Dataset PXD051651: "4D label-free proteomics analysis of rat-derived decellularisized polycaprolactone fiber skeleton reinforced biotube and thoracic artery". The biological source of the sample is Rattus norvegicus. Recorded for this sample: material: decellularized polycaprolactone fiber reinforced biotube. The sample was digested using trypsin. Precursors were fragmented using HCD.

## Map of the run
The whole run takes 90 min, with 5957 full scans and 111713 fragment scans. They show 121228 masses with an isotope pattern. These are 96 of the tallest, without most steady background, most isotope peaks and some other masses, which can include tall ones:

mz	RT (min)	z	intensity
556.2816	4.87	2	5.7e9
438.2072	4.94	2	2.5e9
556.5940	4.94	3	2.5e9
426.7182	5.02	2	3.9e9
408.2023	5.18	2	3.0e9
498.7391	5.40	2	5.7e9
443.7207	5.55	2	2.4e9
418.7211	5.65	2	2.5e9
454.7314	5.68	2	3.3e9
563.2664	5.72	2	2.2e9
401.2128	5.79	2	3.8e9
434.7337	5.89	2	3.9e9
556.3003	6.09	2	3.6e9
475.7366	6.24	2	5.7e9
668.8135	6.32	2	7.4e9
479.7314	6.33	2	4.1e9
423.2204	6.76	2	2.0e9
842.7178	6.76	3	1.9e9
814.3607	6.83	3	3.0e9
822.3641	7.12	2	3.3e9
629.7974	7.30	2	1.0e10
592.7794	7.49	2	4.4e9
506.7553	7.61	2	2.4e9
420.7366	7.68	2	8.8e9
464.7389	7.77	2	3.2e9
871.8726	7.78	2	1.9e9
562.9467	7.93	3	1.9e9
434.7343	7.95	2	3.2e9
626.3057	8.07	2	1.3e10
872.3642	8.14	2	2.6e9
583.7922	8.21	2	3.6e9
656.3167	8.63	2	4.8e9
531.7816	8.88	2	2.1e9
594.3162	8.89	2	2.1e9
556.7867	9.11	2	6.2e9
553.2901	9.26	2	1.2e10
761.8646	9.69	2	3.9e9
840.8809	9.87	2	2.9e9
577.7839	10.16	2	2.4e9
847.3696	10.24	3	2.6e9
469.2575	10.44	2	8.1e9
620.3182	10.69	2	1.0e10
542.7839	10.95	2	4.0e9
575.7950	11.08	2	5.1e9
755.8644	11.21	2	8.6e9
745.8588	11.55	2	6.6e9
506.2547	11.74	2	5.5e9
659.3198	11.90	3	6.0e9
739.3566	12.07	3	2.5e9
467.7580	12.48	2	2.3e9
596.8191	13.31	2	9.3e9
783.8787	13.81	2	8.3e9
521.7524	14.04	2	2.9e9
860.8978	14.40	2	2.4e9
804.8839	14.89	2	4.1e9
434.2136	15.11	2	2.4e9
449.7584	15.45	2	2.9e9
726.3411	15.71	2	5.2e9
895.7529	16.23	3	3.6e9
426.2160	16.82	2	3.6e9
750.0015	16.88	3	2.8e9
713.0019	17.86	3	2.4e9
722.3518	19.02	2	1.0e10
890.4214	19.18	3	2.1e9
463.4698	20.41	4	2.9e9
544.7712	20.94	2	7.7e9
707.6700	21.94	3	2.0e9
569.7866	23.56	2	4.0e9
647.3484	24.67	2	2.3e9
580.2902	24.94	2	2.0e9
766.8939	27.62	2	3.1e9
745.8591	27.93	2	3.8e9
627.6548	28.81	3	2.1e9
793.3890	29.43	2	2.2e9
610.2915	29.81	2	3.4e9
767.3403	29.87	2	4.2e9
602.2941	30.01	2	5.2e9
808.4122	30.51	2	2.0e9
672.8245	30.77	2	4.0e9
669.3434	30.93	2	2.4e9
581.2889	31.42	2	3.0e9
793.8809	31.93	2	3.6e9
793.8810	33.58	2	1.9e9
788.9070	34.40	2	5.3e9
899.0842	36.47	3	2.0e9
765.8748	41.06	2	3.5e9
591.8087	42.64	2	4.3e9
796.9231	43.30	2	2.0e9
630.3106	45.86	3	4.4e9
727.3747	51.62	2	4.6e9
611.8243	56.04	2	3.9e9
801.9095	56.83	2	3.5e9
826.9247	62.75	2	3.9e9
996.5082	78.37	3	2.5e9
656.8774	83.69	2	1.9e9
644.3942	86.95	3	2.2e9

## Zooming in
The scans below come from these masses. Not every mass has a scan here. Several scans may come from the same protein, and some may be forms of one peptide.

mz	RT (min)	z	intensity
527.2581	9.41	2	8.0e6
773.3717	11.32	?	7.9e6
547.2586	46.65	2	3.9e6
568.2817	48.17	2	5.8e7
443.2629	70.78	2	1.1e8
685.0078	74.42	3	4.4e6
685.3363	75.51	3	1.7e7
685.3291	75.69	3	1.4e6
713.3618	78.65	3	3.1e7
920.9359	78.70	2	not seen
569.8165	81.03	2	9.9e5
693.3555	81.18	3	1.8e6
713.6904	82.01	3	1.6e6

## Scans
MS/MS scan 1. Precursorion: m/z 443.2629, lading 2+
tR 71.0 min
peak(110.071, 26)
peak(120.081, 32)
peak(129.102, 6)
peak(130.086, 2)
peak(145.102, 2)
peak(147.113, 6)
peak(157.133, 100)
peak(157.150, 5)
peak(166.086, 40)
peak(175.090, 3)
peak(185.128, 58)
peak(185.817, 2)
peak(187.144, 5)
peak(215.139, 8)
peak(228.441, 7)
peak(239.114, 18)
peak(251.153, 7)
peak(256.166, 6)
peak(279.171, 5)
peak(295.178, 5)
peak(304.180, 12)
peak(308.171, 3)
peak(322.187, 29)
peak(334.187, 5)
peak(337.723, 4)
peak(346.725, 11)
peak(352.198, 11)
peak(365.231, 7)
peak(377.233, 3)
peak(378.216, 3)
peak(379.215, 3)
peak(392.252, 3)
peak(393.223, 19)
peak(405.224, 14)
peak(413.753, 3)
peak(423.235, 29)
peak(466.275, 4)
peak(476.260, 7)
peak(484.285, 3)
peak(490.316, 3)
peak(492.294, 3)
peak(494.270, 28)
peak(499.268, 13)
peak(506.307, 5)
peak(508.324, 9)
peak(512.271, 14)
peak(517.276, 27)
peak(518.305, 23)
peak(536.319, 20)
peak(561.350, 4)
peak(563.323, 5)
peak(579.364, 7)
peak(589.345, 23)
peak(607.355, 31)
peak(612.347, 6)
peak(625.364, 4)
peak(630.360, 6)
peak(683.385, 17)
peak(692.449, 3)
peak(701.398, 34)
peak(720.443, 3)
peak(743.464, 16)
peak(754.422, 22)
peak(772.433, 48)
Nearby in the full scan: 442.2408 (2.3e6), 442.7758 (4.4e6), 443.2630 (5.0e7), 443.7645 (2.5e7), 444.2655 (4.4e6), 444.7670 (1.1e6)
Candidates:
  LAALHTLF (firm, 99%)
Protein: Eosinophil peroxidase (Epx, D3ZSY4)
Marked peaks: 110.071 [Imm-H], 120.081 [Imm-F], 157.133 [a2+], 166.086 [y1+], 185.128 [b2+], 187.144 [internal-TL-CO], 215.139 [internal-TL], 239.114 [internal-HT], 256.166 [b3+], 279.171 [y2+], 295.178 [b6-H2O++], 304.180 [b6++], 322.187 [internal-ALH], 334.187 [internal-LHT-H2O], 352.198 [internal-LHT], 393.223 [internal-AALH], 423.235 [internal-ALHT], 499.268 [y4-H2O+], 506.307 [b5+], 517.276 [y4+], 579.364 [a6+], 589.345 [b6-H2O+], 607.355 [b6+], 612.347 [y5-H2O+], 630.360 [y5+], 683.385 [y6-H2O+], 692.449 [a7+], 701.398 [y6+], 720.443 [b7+], 754.422 [y7-H2O+], 772.433 [y7+]

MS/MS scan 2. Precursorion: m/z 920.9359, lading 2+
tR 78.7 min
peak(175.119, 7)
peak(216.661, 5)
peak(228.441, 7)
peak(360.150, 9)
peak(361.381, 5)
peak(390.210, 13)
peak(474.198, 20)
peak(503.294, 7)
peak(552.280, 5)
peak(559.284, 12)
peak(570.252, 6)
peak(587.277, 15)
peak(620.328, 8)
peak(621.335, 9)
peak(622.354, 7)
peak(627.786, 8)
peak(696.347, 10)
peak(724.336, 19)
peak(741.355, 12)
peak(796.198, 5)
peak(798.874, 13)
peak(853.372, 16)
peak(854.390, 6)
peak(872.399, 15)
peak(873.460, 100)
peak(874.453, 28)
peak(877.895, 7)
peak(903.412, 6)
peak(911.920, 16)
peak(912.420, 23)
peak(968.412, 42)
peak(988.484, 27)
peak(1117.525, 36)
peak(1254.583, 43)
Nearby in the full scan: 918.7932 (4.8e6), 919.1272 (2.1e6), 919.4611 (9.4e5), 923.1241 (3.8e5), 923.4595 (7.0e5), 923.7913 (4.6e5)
Candidates:
  PFDNLHEDPC[+57.0215]LLTNR (firm, 99%)
Protein: Eosinophil peroxidase (Epx, D3ZSY4)
Marked peaks: 175.119 [y1+], 360.150 [b3+], 390.210 [y3+], 474.198 [b4+], 503.294 [y4+], 559.284 [a5+], 570.252 [b5-NH3+], 587.277 [b5+], 696.347 [a6+], 724.336 [b6+], 741.355 [y12++], 798.874 [y13++], 853.372 [b7+], 872.399 [y14++], 873.460 [y7+], 911.920 [precursor-H2O++], 912.420 [precursor-NH3++], 968.412 [b8+], 988.484 [y8+], 1117.525 [y9+], 1254.583 [y10+]

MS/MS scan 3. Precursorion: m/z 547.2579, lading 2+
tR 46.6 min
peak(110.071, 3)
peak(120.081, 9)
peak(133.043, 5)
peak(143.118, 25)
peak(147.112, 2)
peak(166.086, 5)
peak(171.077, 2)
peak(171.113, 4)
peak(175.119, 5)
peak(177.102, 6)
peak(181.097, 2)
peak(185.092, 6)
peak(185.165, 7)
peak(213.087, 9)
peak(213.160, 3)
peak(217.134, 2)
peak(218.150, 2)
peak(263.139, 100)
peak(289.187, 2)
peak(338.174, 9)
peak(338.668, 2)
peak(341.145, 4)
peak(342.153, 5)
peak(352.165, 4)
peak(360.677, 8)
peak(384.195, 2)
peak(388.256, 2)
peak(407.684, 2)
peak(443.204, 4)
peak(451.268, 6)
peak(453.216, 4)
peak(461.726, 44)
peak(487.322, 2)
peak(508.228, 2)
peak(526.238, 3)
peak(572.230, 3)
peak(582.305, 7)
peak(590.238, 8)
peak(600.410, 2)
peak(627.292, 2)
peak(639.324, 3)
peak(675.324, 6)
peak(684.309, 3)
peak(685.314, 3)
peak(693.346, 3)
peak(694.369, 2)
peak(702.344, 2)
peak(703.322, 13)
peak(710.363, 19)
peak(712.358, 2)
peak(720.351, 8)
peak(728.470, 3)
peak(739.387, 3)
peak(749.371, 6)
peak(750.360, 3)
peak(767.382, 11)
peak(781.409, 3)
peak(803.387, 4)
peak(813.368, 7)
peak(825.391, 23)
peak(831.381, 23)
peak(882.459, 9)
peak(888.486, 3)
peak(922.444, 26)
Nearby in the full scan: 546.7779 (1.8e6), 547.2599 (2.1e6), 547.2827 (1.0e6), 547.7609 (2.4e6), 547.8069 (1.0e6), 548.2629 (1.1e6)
Candidates:
  FGHTM[+15.9949]LQPF (firm, 99%)
Protein: Eosinophil peroxidase (Epx, D3ZSY4)
Marked peaks: 110.071 [Imm-H], 120.081 [Imm-F], 166.086 [y1+], 177.102 [a2+], 263.139 [y2+], 342.153 [b3+], 352.165 [b6++], 407.684 [b7-NH3++], 443.204 [b4+], 526.238 [b5-CH4SO+], 572.230 [b5-H2O+], 590.238 [b5+], 639.324 [b6-CH4SO+], 675.324 [a6+], 685.314 [b6-H2O+], 703.322 [b6+], 767.382 [b7-CH4SO+], 803.387 [a7+], 813.368 [b7-H2O+], 831.381 [b7+]

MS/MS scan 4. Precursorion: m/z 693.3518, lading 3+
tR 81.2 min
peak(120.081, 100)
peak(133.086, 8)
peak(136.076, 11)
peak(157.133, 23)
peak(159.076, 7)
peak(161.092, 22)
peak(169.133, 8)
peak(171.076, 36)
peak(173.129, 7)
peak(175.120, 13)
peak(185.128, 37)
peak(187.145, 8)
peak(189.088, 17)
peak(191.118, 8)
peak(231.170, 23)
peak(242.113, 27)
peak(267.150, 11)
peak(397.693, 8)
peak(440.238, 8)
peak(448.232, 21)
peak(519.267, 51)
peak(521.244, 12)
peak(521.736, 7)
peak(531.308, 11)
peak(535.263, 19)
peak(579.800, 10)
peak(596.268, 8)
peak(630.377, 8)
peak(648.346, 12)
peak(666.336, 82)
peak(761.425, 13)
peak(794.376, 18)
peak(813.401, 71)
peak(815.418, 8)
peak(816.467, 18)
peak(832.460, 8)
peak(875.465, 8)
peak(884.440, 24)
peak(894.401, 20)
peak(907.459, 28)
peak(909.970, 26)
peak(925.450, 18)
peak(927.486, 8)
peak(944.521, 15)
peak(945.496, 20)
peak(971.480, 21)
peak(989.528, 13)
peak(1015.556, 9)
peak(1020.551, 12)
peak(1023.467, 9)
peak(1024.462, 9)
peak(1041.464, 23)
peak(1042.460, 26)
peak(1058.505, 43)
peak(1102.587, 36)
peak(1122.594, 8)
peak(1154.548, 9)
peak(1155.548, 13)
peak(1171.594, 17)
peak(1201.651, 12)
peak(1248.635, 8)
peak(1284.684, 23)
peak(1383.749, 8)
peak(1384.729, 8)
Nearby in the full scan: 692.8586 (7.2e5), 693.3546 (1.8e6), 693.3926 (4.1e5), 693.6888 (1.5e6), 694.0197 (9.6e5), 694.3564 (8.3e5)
Candidates:
  TSAPNSHVLLSSAFFASWR (firm, 99%)
Protein: Eosinophil peroxidase (Epx, D3ZSY4)
Marked peaks: 120.081 [Imm-F], 159.076 [internal-SA], 161.092 [a2+], 171.076 [b2-H2O+], 175.120 [y1+], 189.088 [b2+], 242.113 [b3-H2O+], 397.693 [b8++], 448.232 [y3+], 519.267 [y4+], 521.244 [y9-NH3++], 535.263 [internal-PNSHV], 648.346 [internal-PNSHVL], 666.336 [y5+], 794.376 [b8+], 813.401 [y6+], 884.440 [y7+], 907.459 [b9+], 909.970 [y16++], 945.496 [y17++], 971.480 [y8+], 1020.551 [b10+], 1041.464 [y9-NH3+], 1042.460 [y9-NH3+ M+1], 1058.505 [y9+], 1154.548 [y10-NH3+], 1155.548 [y10-NH3+ M+1], 1171.594 [y10+], 1248.635 [b13-NH3+], 1284.684 [y11+], 1383.749 [y12+]

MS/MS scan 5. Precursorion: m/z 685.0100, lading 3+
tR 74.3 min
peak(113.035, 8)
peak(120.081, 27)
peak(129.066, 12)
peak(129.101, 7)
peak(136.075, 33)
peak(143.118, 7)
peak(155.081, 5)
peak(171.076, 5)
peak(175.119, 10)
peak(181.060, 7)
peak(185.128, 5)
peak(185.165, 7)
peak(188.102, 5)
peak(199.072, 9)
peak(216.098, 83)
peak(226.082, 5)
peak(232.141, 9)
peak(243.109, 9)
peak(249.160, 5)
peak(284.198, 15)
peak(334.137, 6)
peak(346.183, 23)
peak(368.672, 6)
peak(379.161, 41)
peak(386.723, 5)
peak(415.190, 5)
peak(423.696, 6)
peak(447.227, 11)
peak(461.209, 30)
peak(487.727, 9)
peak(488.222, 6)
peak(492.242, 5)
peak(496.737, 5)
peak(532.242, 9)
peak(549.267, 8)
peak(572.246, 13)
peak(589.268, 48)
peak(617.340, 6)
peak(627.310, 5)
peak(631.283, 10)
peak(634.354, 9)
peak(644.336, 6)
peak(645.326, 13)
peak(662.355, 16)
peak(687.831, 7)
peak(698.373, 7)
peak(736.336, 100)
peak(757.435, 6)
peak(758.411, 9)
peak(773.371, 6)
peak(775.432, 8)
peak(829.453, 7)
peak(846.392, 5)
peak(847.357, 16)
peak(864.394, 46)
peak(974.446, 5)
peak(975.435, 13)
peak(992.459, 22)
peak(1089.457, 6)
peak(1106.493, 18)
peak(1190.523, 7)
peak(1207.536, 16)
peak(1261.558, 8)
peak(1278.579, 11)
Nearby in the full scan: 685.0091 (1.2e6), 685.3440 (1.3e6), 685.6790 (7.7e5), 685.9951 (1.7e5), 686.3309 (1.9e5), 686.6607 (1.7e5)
Candidates:
  TNYLGLLATNQQFQDNGR (firm, 99%)
Protein: Eosinophil peroxidase (Epx, D3ZSY4)
Marked peaks: 120.081 [Imm-F], 136.075 [Imm-Y], 175.119 [y1+], 185.128 [internal-LA], 188.102 [a2+], 199.072 [b2-NH3+], 216.098 [b2+], 232.141 [y2+], 243.109 [internal-NQ], 284.198 [internal-LGL], 346.183 [y3+], 368.672 [y6++], 379.161 [b3+], 415.190 [internal-ATNQ], 423.696 [y7-H2O++], 461.209 [y4+], 487.727 [y8-H2O++], 488.222 [y8-NH3++], 492.242 [b4+], 496.737 [y8++], 532.242 [b5-NH3+], 549.267 [b5+], 572.246 [y5-NH3+], 589.268 [y5+], 631.283 [y11-NH3++], 634.354 [a6+], 644.336 [b6-H2O+], 645.326 [b6-NH3+], 662.355 [b6+], 687.831 [y12-NH3++], 736.336 [y6+], 758.411 [b7-NH3+], 775.432 [b7+], 829.453 [b8-NH3+], 846.392 [y7-H2O+], 864.394 [y7+], 974.446 [y8-H2O+], 975.435 [y8-NH3+], 992.459 [y8+], 1089.457 [y9-NH3+], 1106.493 [y9+], 1190.523 [y10-NH3+], 1207.536 [y10+], 1261.558 [y11-NH3+], 1278.579 [y11+]

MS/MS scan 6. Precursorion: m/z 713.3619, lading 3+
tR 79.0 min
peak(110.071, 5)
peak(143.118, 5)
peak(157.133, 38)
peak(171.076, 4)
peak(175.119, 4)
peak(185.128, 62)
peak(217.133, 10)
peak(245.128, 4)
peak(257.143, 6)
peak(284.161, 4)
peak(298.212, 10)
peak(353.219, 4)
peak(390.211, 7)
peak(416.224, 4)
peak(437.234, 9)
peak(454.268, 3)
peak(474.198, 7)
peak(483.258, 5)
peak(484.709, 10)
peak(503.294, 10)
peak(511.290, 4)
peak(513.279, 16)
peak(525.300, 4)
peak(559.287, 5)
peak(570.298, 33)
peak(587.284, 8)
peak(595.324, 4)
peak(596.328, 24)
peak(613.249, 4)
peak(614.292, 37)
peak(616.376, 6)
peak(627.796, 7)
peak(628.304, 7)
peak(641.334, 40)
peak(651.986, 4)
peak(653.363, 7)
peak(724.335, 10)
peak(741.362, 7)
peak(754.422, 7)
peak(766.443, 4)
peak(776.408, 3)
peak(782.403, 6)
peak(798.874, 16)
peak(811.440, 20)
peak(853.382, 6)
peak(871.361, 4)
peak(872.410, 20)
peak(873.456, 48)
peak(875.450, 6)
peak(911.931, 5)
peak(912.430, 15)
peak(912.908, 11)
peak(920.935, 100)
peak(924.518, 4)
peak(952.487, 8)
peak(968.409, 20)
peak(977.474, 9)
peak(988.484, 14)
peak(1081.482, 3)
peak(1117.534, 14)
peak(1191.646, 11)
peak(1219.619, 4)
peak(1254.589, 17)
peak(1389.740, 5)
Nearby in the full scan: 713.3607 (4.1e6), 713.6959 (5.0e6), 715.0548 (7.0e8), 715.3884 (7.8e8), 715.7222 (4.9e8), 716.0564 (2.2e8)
Compared with scan 2, this peptide measures about 297.21 Da heavier. Shared peaks include that scan's y4+, y7+, y8+, y9+, y10+, y12++, y13++ and y14++.
Candidates:
  ALLPFDNLHEDPC[+57.0215]LLTNR (firm, 99%)
Protein: Eosinophil peroxidase (Epx, D3ZSY4)
Marked peaks: 110.071 [Imm-H], 157.133 [a2+], 175.119 [y1+], 185.128 [b2+], 217.133 [internal-PF-CO], 245.128 [internal-PF], 298.212 [b3+], 390.211 [y3+], 437.234 [y7++], 474.198 [internal-PFDN], 503.294 [y4+], 587.284 [internal-PFDNL], 614.292 [y15+++], 616.376 [y5+], 627.796 [y10++], 628.304 [y10++ M+1], 651.986 [y16+++], 724.335 [internal-PFDNLH], 741.362 [y12++], 776.408 [y6+], 798.874 [y13++], 872.410 [y14++], 873.456 [y7+], 911.931 [y15-H2O++], 912.430 [y15-NH3++], 920.935 [y15++], 977.474 [y16++], 988.484 [y8+], 1117.534 [y9+], 1254.589 [y10+]

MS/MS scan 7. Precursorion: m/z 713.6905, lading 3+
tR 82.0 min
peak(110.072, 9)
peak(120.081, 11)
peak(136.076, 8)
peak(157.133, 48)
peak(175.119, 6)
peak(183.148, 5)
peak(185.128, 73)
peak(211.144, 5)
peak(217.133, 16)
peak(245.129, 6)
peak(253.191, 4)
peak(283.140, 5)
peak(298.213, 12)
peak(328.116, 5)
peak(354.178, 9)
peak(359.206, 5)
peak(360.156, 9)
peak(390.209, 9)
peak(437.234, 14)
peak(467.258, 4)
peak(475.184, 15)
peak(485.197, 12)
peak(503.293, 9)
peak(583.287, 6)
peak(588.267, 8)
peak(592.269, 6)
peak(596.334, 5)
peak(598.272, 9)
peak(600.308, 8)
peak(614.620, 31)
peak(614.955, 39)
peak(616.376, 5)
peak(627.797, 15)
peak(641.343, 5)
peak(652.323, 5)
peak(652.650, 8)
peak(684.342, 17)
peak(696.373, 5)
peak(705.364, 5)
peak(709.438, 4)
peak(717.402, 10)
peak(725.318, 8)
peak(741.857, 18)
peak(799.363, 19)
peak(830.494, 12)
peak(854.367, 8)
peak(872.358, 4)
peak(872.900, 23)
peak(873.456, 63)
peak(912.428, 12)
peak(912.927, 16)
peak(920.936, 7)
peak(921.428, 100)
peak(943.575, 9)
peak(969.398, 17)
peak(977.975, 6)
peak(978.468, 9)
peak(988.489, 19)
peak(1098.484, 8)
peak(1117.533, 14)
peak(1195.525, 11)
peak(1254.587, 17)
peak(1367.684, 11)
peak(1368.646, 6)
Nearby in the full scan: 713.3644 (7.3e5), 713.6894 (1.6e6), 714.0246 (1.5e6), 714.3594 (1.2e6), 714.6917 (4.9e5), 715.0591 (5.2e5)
Relative to scan 6, the neutral mass is about 0.99 Da heavier. Recurring here: that scan's y4+, y5+, y7+, y7++, y8+, y9+, y10+ and y10++. Moved by the same mass, divided by the ion's charge: scan 6's y12++ to 741.857, y13++ to 799.363, y14++ to 872.900, y15++ to 921.428, y15+++ to 614.620.
Candidates:
  ALLPFDN[+0.9840]LHEDPC[+57.0215]LLTNR (firm, 99%)
Protein: Eosinophil peroxidase (Epx, D3ZSY4)
Marked peaks: 110.072 [Imm-H], 120.081 [Imm-F], 157.133 [a2+], 175.119 [y1+], 183.148 [internal-LP-CO], 185.128 [b2+], 211.144 [internal-LP], 217.133 [internal-PF-CO], 245.129 [internal-PF], 298.213 [b3+], 360.156 [internal-PFD], 390.209 [y3+], 437.234 [y7++], 475.184 [internal-PFDN[+0.9840]], 503.293 [y4+], 588.267 [internal-PFDN[+0.9840]L], 614.620 [y15+++], 614.955 [y15+++ M+1], 616.376 [y5+], 627.797 [y10++], 684.342 [y11++], 741.857 [y12++], 799.363 [y13++], 872.900 [y14++], 873.456 [y7+], 912.428 [y15-H2O++], 912.927 [y15-NH3++], 921.428 [y15++], 977.975 [y16++], 988.489 [y8+], 1117.533 [y9+], 1254.587 [y10+], 1367.684 [y11+]

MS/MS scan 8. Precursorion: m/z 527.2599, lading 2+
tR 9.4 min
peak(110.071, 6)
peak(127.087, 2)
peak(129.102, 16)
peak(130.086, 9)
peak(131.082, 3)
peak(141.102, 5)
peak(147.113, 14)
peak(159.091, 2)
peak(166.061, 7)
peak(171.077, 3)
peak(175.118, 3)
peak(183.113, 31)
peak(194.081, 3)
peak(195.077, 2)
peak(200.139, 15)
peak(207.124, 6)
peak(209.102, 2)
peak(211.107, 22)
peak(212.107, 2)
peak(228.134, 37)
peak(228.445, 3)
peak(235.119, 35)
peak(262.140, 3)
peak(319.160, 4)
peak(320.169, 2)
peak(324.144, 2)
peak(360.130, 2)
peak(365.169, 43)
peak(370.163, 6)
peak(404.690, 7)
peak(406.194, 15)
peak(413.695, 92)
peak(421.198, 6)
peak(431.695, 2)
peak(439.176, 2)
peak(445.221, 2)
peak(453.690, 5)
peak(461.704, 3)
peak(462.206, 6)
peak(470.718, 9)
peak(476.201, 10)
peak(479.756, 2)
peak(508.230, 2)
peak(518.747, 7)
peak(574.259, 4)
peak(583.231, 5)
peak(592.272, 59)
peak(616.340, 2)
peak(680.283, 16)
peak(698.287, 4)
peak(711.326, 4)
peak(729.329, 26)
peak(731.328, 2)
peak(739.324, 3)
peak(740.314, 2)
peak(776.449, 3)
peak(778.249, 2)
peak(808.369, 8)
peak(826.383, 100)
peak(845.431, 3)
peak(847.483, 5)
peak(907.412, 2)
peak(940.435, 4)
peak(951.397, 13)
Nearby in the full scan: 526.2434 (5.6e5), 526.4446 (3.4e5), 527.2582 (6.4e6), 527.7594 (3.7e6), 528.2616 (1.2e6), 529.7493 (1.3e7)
Candidates:
  LNPHWSGDK (firm, 99%)
Protein: Eosinophil peroxidase (Epx, D3ZSY4)
Marked peaks: 110.071 [Imm-H], 129.102 [y1-H2O+], 130.086 [y1-NH3+], 147.113 [y1+], 159.091 [Imm-W], 200.139 [a2+], 207.124 [internal-PH-CO], 211.107 [b2-NH3+], 228.134 [b2+], 235.119 [internal-PH], 262.140 [y2+], 319.160 [y3+], 324.144 [internal-HW], 365.169 [y6++], 404.690 [y7-H2O++], 406.194 [y4+], 413.695 [y7++], 421.198 [internal-PHW], 445.221 [b4-NH3+], 462.206 [y8-NH3++], 470.718 [y8++], 508.230 [internal-PHWS], 518.747 [precursor-NH3++], 574.259 [y5-H2O+], 592.272 [y5+], 711.326 [y6-H2O+], 729.329 [y6+], 808.369 [y7-H2O+], 826.383 [y7+], 907.412 [b8+], 940.435 [y8+]

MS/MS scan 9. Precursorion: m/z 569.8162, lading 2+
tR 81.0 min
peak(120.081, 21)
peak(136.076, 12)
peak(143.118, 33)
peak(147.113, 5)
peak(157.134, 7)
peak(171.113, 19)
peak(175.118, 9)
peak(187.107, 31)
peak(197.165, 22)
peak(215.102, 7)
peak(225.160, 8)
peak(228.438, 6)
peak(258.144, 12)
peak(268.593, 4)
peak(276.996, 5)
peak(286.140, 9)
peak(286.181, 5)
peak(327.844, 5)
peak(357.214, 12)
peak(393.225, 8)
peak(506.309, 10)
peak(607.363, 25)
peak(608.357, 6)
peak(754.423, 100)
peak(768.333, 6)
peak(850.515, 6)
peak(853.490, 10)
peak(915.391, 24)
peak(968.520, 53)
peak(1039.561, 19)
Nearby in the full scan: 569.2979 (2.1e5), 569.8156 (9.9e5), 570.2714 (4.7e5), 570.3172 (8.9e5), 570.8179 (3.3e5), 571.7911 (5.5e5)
Candidates:
  VAN[+0.9840]VFTLAFR (firm, 99%)
Protein: Eosinophil peroxidase (Epx, D3ZSY4)
Marked peaks: 120.081 [Imm-F], 143.118 [a2+], 171.113 [b2+], 175.118 [y1+], 187.107 [internal-N[+0.9840]V-CO], 215.102 [internal-N[+0.9840]V], 258.144 [a3+], 286.140 [b3+], 393.225 [y3+], 506.309 [y4+], 607.363 [y5+], 754.423 [y6+], 853.490 [y7+], 968.520 [y8+], 1039.561 [y9+]

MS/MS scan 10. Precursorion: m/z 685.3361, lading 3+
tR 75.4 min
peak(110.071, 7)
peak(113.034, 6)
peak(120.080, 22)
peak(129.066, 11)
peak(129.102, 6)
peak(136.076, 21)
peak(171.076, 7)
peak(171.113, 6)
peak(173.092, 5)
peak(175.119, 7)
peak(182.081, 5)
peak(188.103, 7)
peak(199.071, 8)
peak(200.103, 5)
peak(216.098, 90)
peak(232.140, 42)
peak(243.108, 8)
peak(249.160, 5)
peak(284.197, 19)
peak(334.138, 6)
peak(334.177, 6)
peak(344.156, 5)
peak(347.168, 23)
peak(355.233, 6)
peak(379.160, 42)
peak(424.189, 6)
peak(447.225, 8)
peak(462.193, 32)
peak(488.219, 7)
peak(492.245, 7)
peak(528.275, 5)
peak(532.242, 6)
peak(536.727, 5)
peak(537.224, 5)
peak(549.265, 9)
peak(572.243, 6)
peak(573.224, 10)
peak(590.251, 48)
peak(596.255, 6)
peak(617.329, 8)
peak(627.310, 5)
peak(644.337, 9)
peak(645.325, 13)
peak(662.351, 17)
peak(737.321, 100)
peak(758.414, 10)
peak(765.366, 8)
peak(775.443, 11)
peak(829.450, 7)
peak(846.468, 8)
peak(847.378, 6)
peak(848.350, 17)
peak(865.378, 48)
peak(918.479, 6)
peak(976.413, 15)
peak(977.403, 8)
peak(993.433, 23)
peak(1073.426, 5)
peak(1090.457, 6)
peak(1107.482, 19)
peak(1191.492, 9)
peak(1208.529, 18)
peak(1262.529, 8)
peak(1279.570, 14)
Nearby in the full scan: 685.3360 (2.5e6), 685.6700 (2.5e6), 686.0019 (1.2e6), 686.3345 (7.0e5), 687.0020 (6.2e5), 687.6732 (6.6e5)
Against scan 5, this peptide measures about 0.98 Da heavier. Recurring here: scan 5's b2+, b3+, b4+, b5+, b6+, y1+ and y2+. Moved by the same mass: that scan's y3+ to 347.168, y4+ to 462.193, y5+ to 590.251, y6+ to 737.321, y7+ to 865.378.
Candidates:
  TNYLGLLATNQQFQDN[+0.9840]GR (firm, 99%)
Protein: Eosinophil peroxidase (Epx, D3ZSY4)
Marked peaks: 120.080 [Imm-F], 136.076 [Imm-Y], 171.113 [internal-LG], 173.092 [internal-AT], 175.119 [y1+], 188.103 [a2+], 199.071 [b2-NH3+], 216.098 [b2+], 232.140 [y2+], 243.108 [internal-NQ], 284.197 [internal-LGL], 334.177 [internal-YLG], 344.156 [internal-TNQ], 347.168 [y3+], 355.233 [internal-GLLA], 379.160 [b3+], 424.189 [y7-H2O++], 462.193 [y4+], 488.219 [y8-H2O++], 492.245 [b4+], 532.242 [b5-NH3+], 549.265 [b5+], 572.243 [y5-H2O+], 573.224 [y5-NH3+], 590.251 [y5+], 596.255 [y10-NH3++], 644.337 [b6-H2O+], 645.325 [b6-NH3+], 662.351 [b6+], 737.321 [y6+], 758.414 [b7-NH3+], 829.450 [b8-NH3+], 846.468 [b8+], 847.378 [y7-H2O+], 848.350 [y7-NH3+], 865.378 [y7+], 976.413 [y8-NH3+], 993.433 [y8+], 1090.457 [y9-NH3+], 1107.482 [y9+], 1191.492 [y10-NH3+], 1208.529 [y10+], 1262.529 [y11-NH3+], 1279.570 [y11+]

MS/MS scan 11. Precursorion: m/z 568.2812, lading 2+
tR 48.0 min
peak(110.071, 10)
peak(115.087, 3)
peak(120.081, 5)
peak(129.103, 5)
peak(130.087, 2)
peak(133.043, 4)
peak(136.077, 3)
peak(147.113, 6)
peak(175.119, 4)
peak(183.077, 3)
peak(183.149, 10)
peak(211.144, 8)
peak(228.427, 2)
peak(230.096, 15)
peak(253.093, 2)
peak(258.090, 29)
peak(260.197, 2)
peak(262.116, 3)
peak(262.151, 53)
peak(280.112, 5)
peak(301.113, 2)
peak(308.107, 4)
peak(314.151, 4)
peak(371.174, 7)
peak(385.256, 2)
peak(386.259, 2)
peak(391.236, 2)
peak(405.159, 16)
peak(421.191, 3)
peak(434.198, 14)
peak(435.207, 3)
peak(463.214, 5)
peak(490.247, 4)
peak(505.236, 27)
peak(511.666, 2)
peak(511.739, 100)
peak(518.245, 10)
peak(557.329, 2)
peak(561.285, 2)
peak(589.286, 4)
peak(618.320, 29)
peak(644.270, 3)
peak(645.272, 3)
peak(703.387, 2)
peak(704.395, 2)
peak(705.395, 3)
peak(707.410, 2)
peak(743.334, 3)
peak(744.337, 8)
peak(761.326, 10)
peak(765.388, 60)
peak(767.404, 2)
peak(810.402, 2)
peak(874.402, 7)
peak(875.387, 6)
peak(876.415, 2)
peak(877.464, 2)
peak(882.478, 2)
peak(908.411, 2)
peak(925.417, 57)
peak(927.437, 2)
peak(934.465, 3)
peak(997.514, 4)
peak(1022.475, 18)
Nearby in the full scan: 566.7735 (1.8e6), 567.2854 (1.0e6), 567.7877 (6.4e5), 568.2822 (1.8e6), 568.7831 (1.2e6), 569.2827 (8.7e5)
Candidates:
  IPC[+57.0215]FLAGDSR (firm, 99%)
Protein: Eosinophil peroxidase (Epx, D3ZSY4)
Marked peaks: 120.081 [Imm-F], 133.043 [Imm-C(cam)], 175.119 [y1+], 183.149 [a2+], 211.144 [b2+], 230.096 [internal-PC[+57.0215]-CO], 258.090 [internal-PC[+57.0215]], 262.151 [y2+], 280.112 [internal-C[+57.0215]F-CO], 308.107 [internal-C[+57.0215]F], 371.174 [b3+], 405.159 [internal-PC[+57.0215]F], 421.191 [internal-C[+57.0215]FL], 434.198 [y4+], 463.214 [y8++], 490.247 [a4+], 505.236 [y5+], 511.739 [y9++], 518.245 [b4+], 618.320 [y6+], 765.388 [y7+], 925.417 [y8+], 1022.475 [y9+]

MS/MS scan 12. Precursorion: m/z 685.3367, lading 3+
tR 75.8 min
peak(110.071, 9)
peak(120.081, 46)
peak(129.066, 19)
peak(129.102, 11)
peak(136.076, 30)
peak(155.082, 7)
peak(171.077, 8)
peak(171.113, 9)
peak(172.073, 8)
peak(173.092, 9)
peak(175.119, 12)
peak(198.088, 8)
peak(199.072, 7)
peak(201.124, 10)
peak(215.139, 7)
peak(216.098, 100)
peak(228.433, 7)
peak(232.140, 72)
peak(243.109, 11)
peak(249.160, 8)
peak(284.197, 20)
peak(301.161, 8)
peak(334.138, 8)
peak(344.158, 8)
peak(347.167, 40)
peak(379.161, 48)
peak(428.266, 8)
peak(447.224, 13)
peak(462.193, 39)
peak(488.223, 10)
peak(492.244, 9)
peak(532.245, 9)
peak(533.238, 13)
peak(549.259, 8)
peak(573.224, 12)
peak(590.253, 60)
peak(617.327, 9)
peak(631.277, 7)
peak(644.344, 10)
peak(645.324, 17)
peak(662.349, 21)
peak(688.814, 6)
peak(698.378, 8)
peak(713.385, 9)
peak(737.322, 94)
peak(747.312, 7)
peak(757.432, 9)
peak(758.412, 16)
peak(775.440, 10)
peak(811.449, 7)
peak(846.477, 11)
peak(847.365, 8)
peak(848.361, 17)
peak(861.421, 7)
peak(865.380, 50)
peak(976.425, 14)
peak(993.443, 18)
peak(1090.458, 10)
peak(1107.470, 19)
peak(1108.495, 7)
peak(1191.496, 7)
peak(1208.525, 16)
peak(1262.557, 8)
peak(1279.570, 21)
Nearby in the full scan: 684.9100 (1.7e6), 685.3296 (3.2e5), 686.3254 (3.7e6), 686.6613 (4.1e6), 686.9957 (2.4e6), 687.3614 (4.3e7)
Same precursor as scan 10 and at about the same time. The peaks in common include scan 10's y4+, y5+, y6+, y7+, y8+, y9+, y10+ and y11+.
Candidates:
  TNYLGLLATNQQFQDN[+0.9840]GR (firm, 99%)
Protein: Eosinophil peroxidase (Epx, D3ZSY4)
Marked peaks: 120.081 [Imm-F], 136.076 [Imm-Y], 155.082 [internal-AT-H2O], 171.113 [internal-LG], 173.092 [internal-AT], 175.119 [y1+], 198.088 [b2-H2O+], 199.072 [b2-NH3+], 216.098 [b2+], 232.140 [y2+], 243.109 [internal-NQ], 284.197 [internal-LGL], 344.158 [internal-TNQ], 347.167 [y3+], 379.161 [b3+], 462.193 [y4+], 488.223 [y8-H2O++], 492.244 [b4+], 532.245 [b5-NH3+], 549.259 [b5+], 573.224 [y5-NH3+], 590.253 [y5+], 631.277 [y11-H2O++], 644.344 [b6-H2O+], 645.324 [b6-NH3+], 662.349 [b6+], 737.322 [y6+], 757.432 [b7-H2O+], 758.412 [b7-NH3+], 775.440 [b7+], 846.477 [b8+], 847.365 [y7-H2O+], 848.361 [y7-NH3+], 865.380 [y7+], 976.425 [y8-NH3+], 993.443 [y8+], 1090.458 [y9-NH3+], 1107.470 [y9+], 1191.496 [y10-NH3+], 1208.525 [y10+], 1262.557 [y11-NH3+], 1279.570 [y11+]

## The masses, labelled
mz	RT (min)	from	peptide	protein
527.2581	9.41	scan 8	LNPHWSGDK	Epx
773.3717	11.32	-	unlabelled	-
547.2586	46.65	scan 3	FGHTM[+15.9949]LQPF	Epx
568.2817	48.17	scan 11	IPC[+57.0215]FLAGDSR	Epx
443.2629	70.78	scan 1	LAALHTLF	Epx
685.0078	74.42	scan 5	TNYLGLLATNQQFQDNGR	Epx
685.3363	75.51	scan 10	TNYLGLLATNQQFQDN[+0.9840]GR	Epx
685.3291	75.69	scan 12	TNYLGLLATNQQFQDN[+0.9840]GR	Epx
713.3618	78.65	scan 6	ALLPFDNLHEDPC[+57.0215]LLTNR	Epx
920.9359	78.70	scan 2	PFDNLHEDPC[+57.0215]LLTNR	Epx
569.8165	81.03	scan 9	VAN[+0.9840]VFTLAFR	Epx
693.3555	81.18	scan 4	TSAPNSHVLLSSAFFASWR	Epx
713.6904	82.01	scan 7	ALLPFDN[+0.9840]LHEDPC[+57.0215]LLTNR	Epx

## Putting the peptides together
- Scans 1, 2, 3, 4, 5, 6, 7, 8, 9, 10, 11 and 12: 9 peptides of Eosinophil peroxidase (Epx, D3ZSY4). These scans cover residues 330-365, 369-378, 385-392, 406-414, 463-481 and 491-509 of its 716 residues.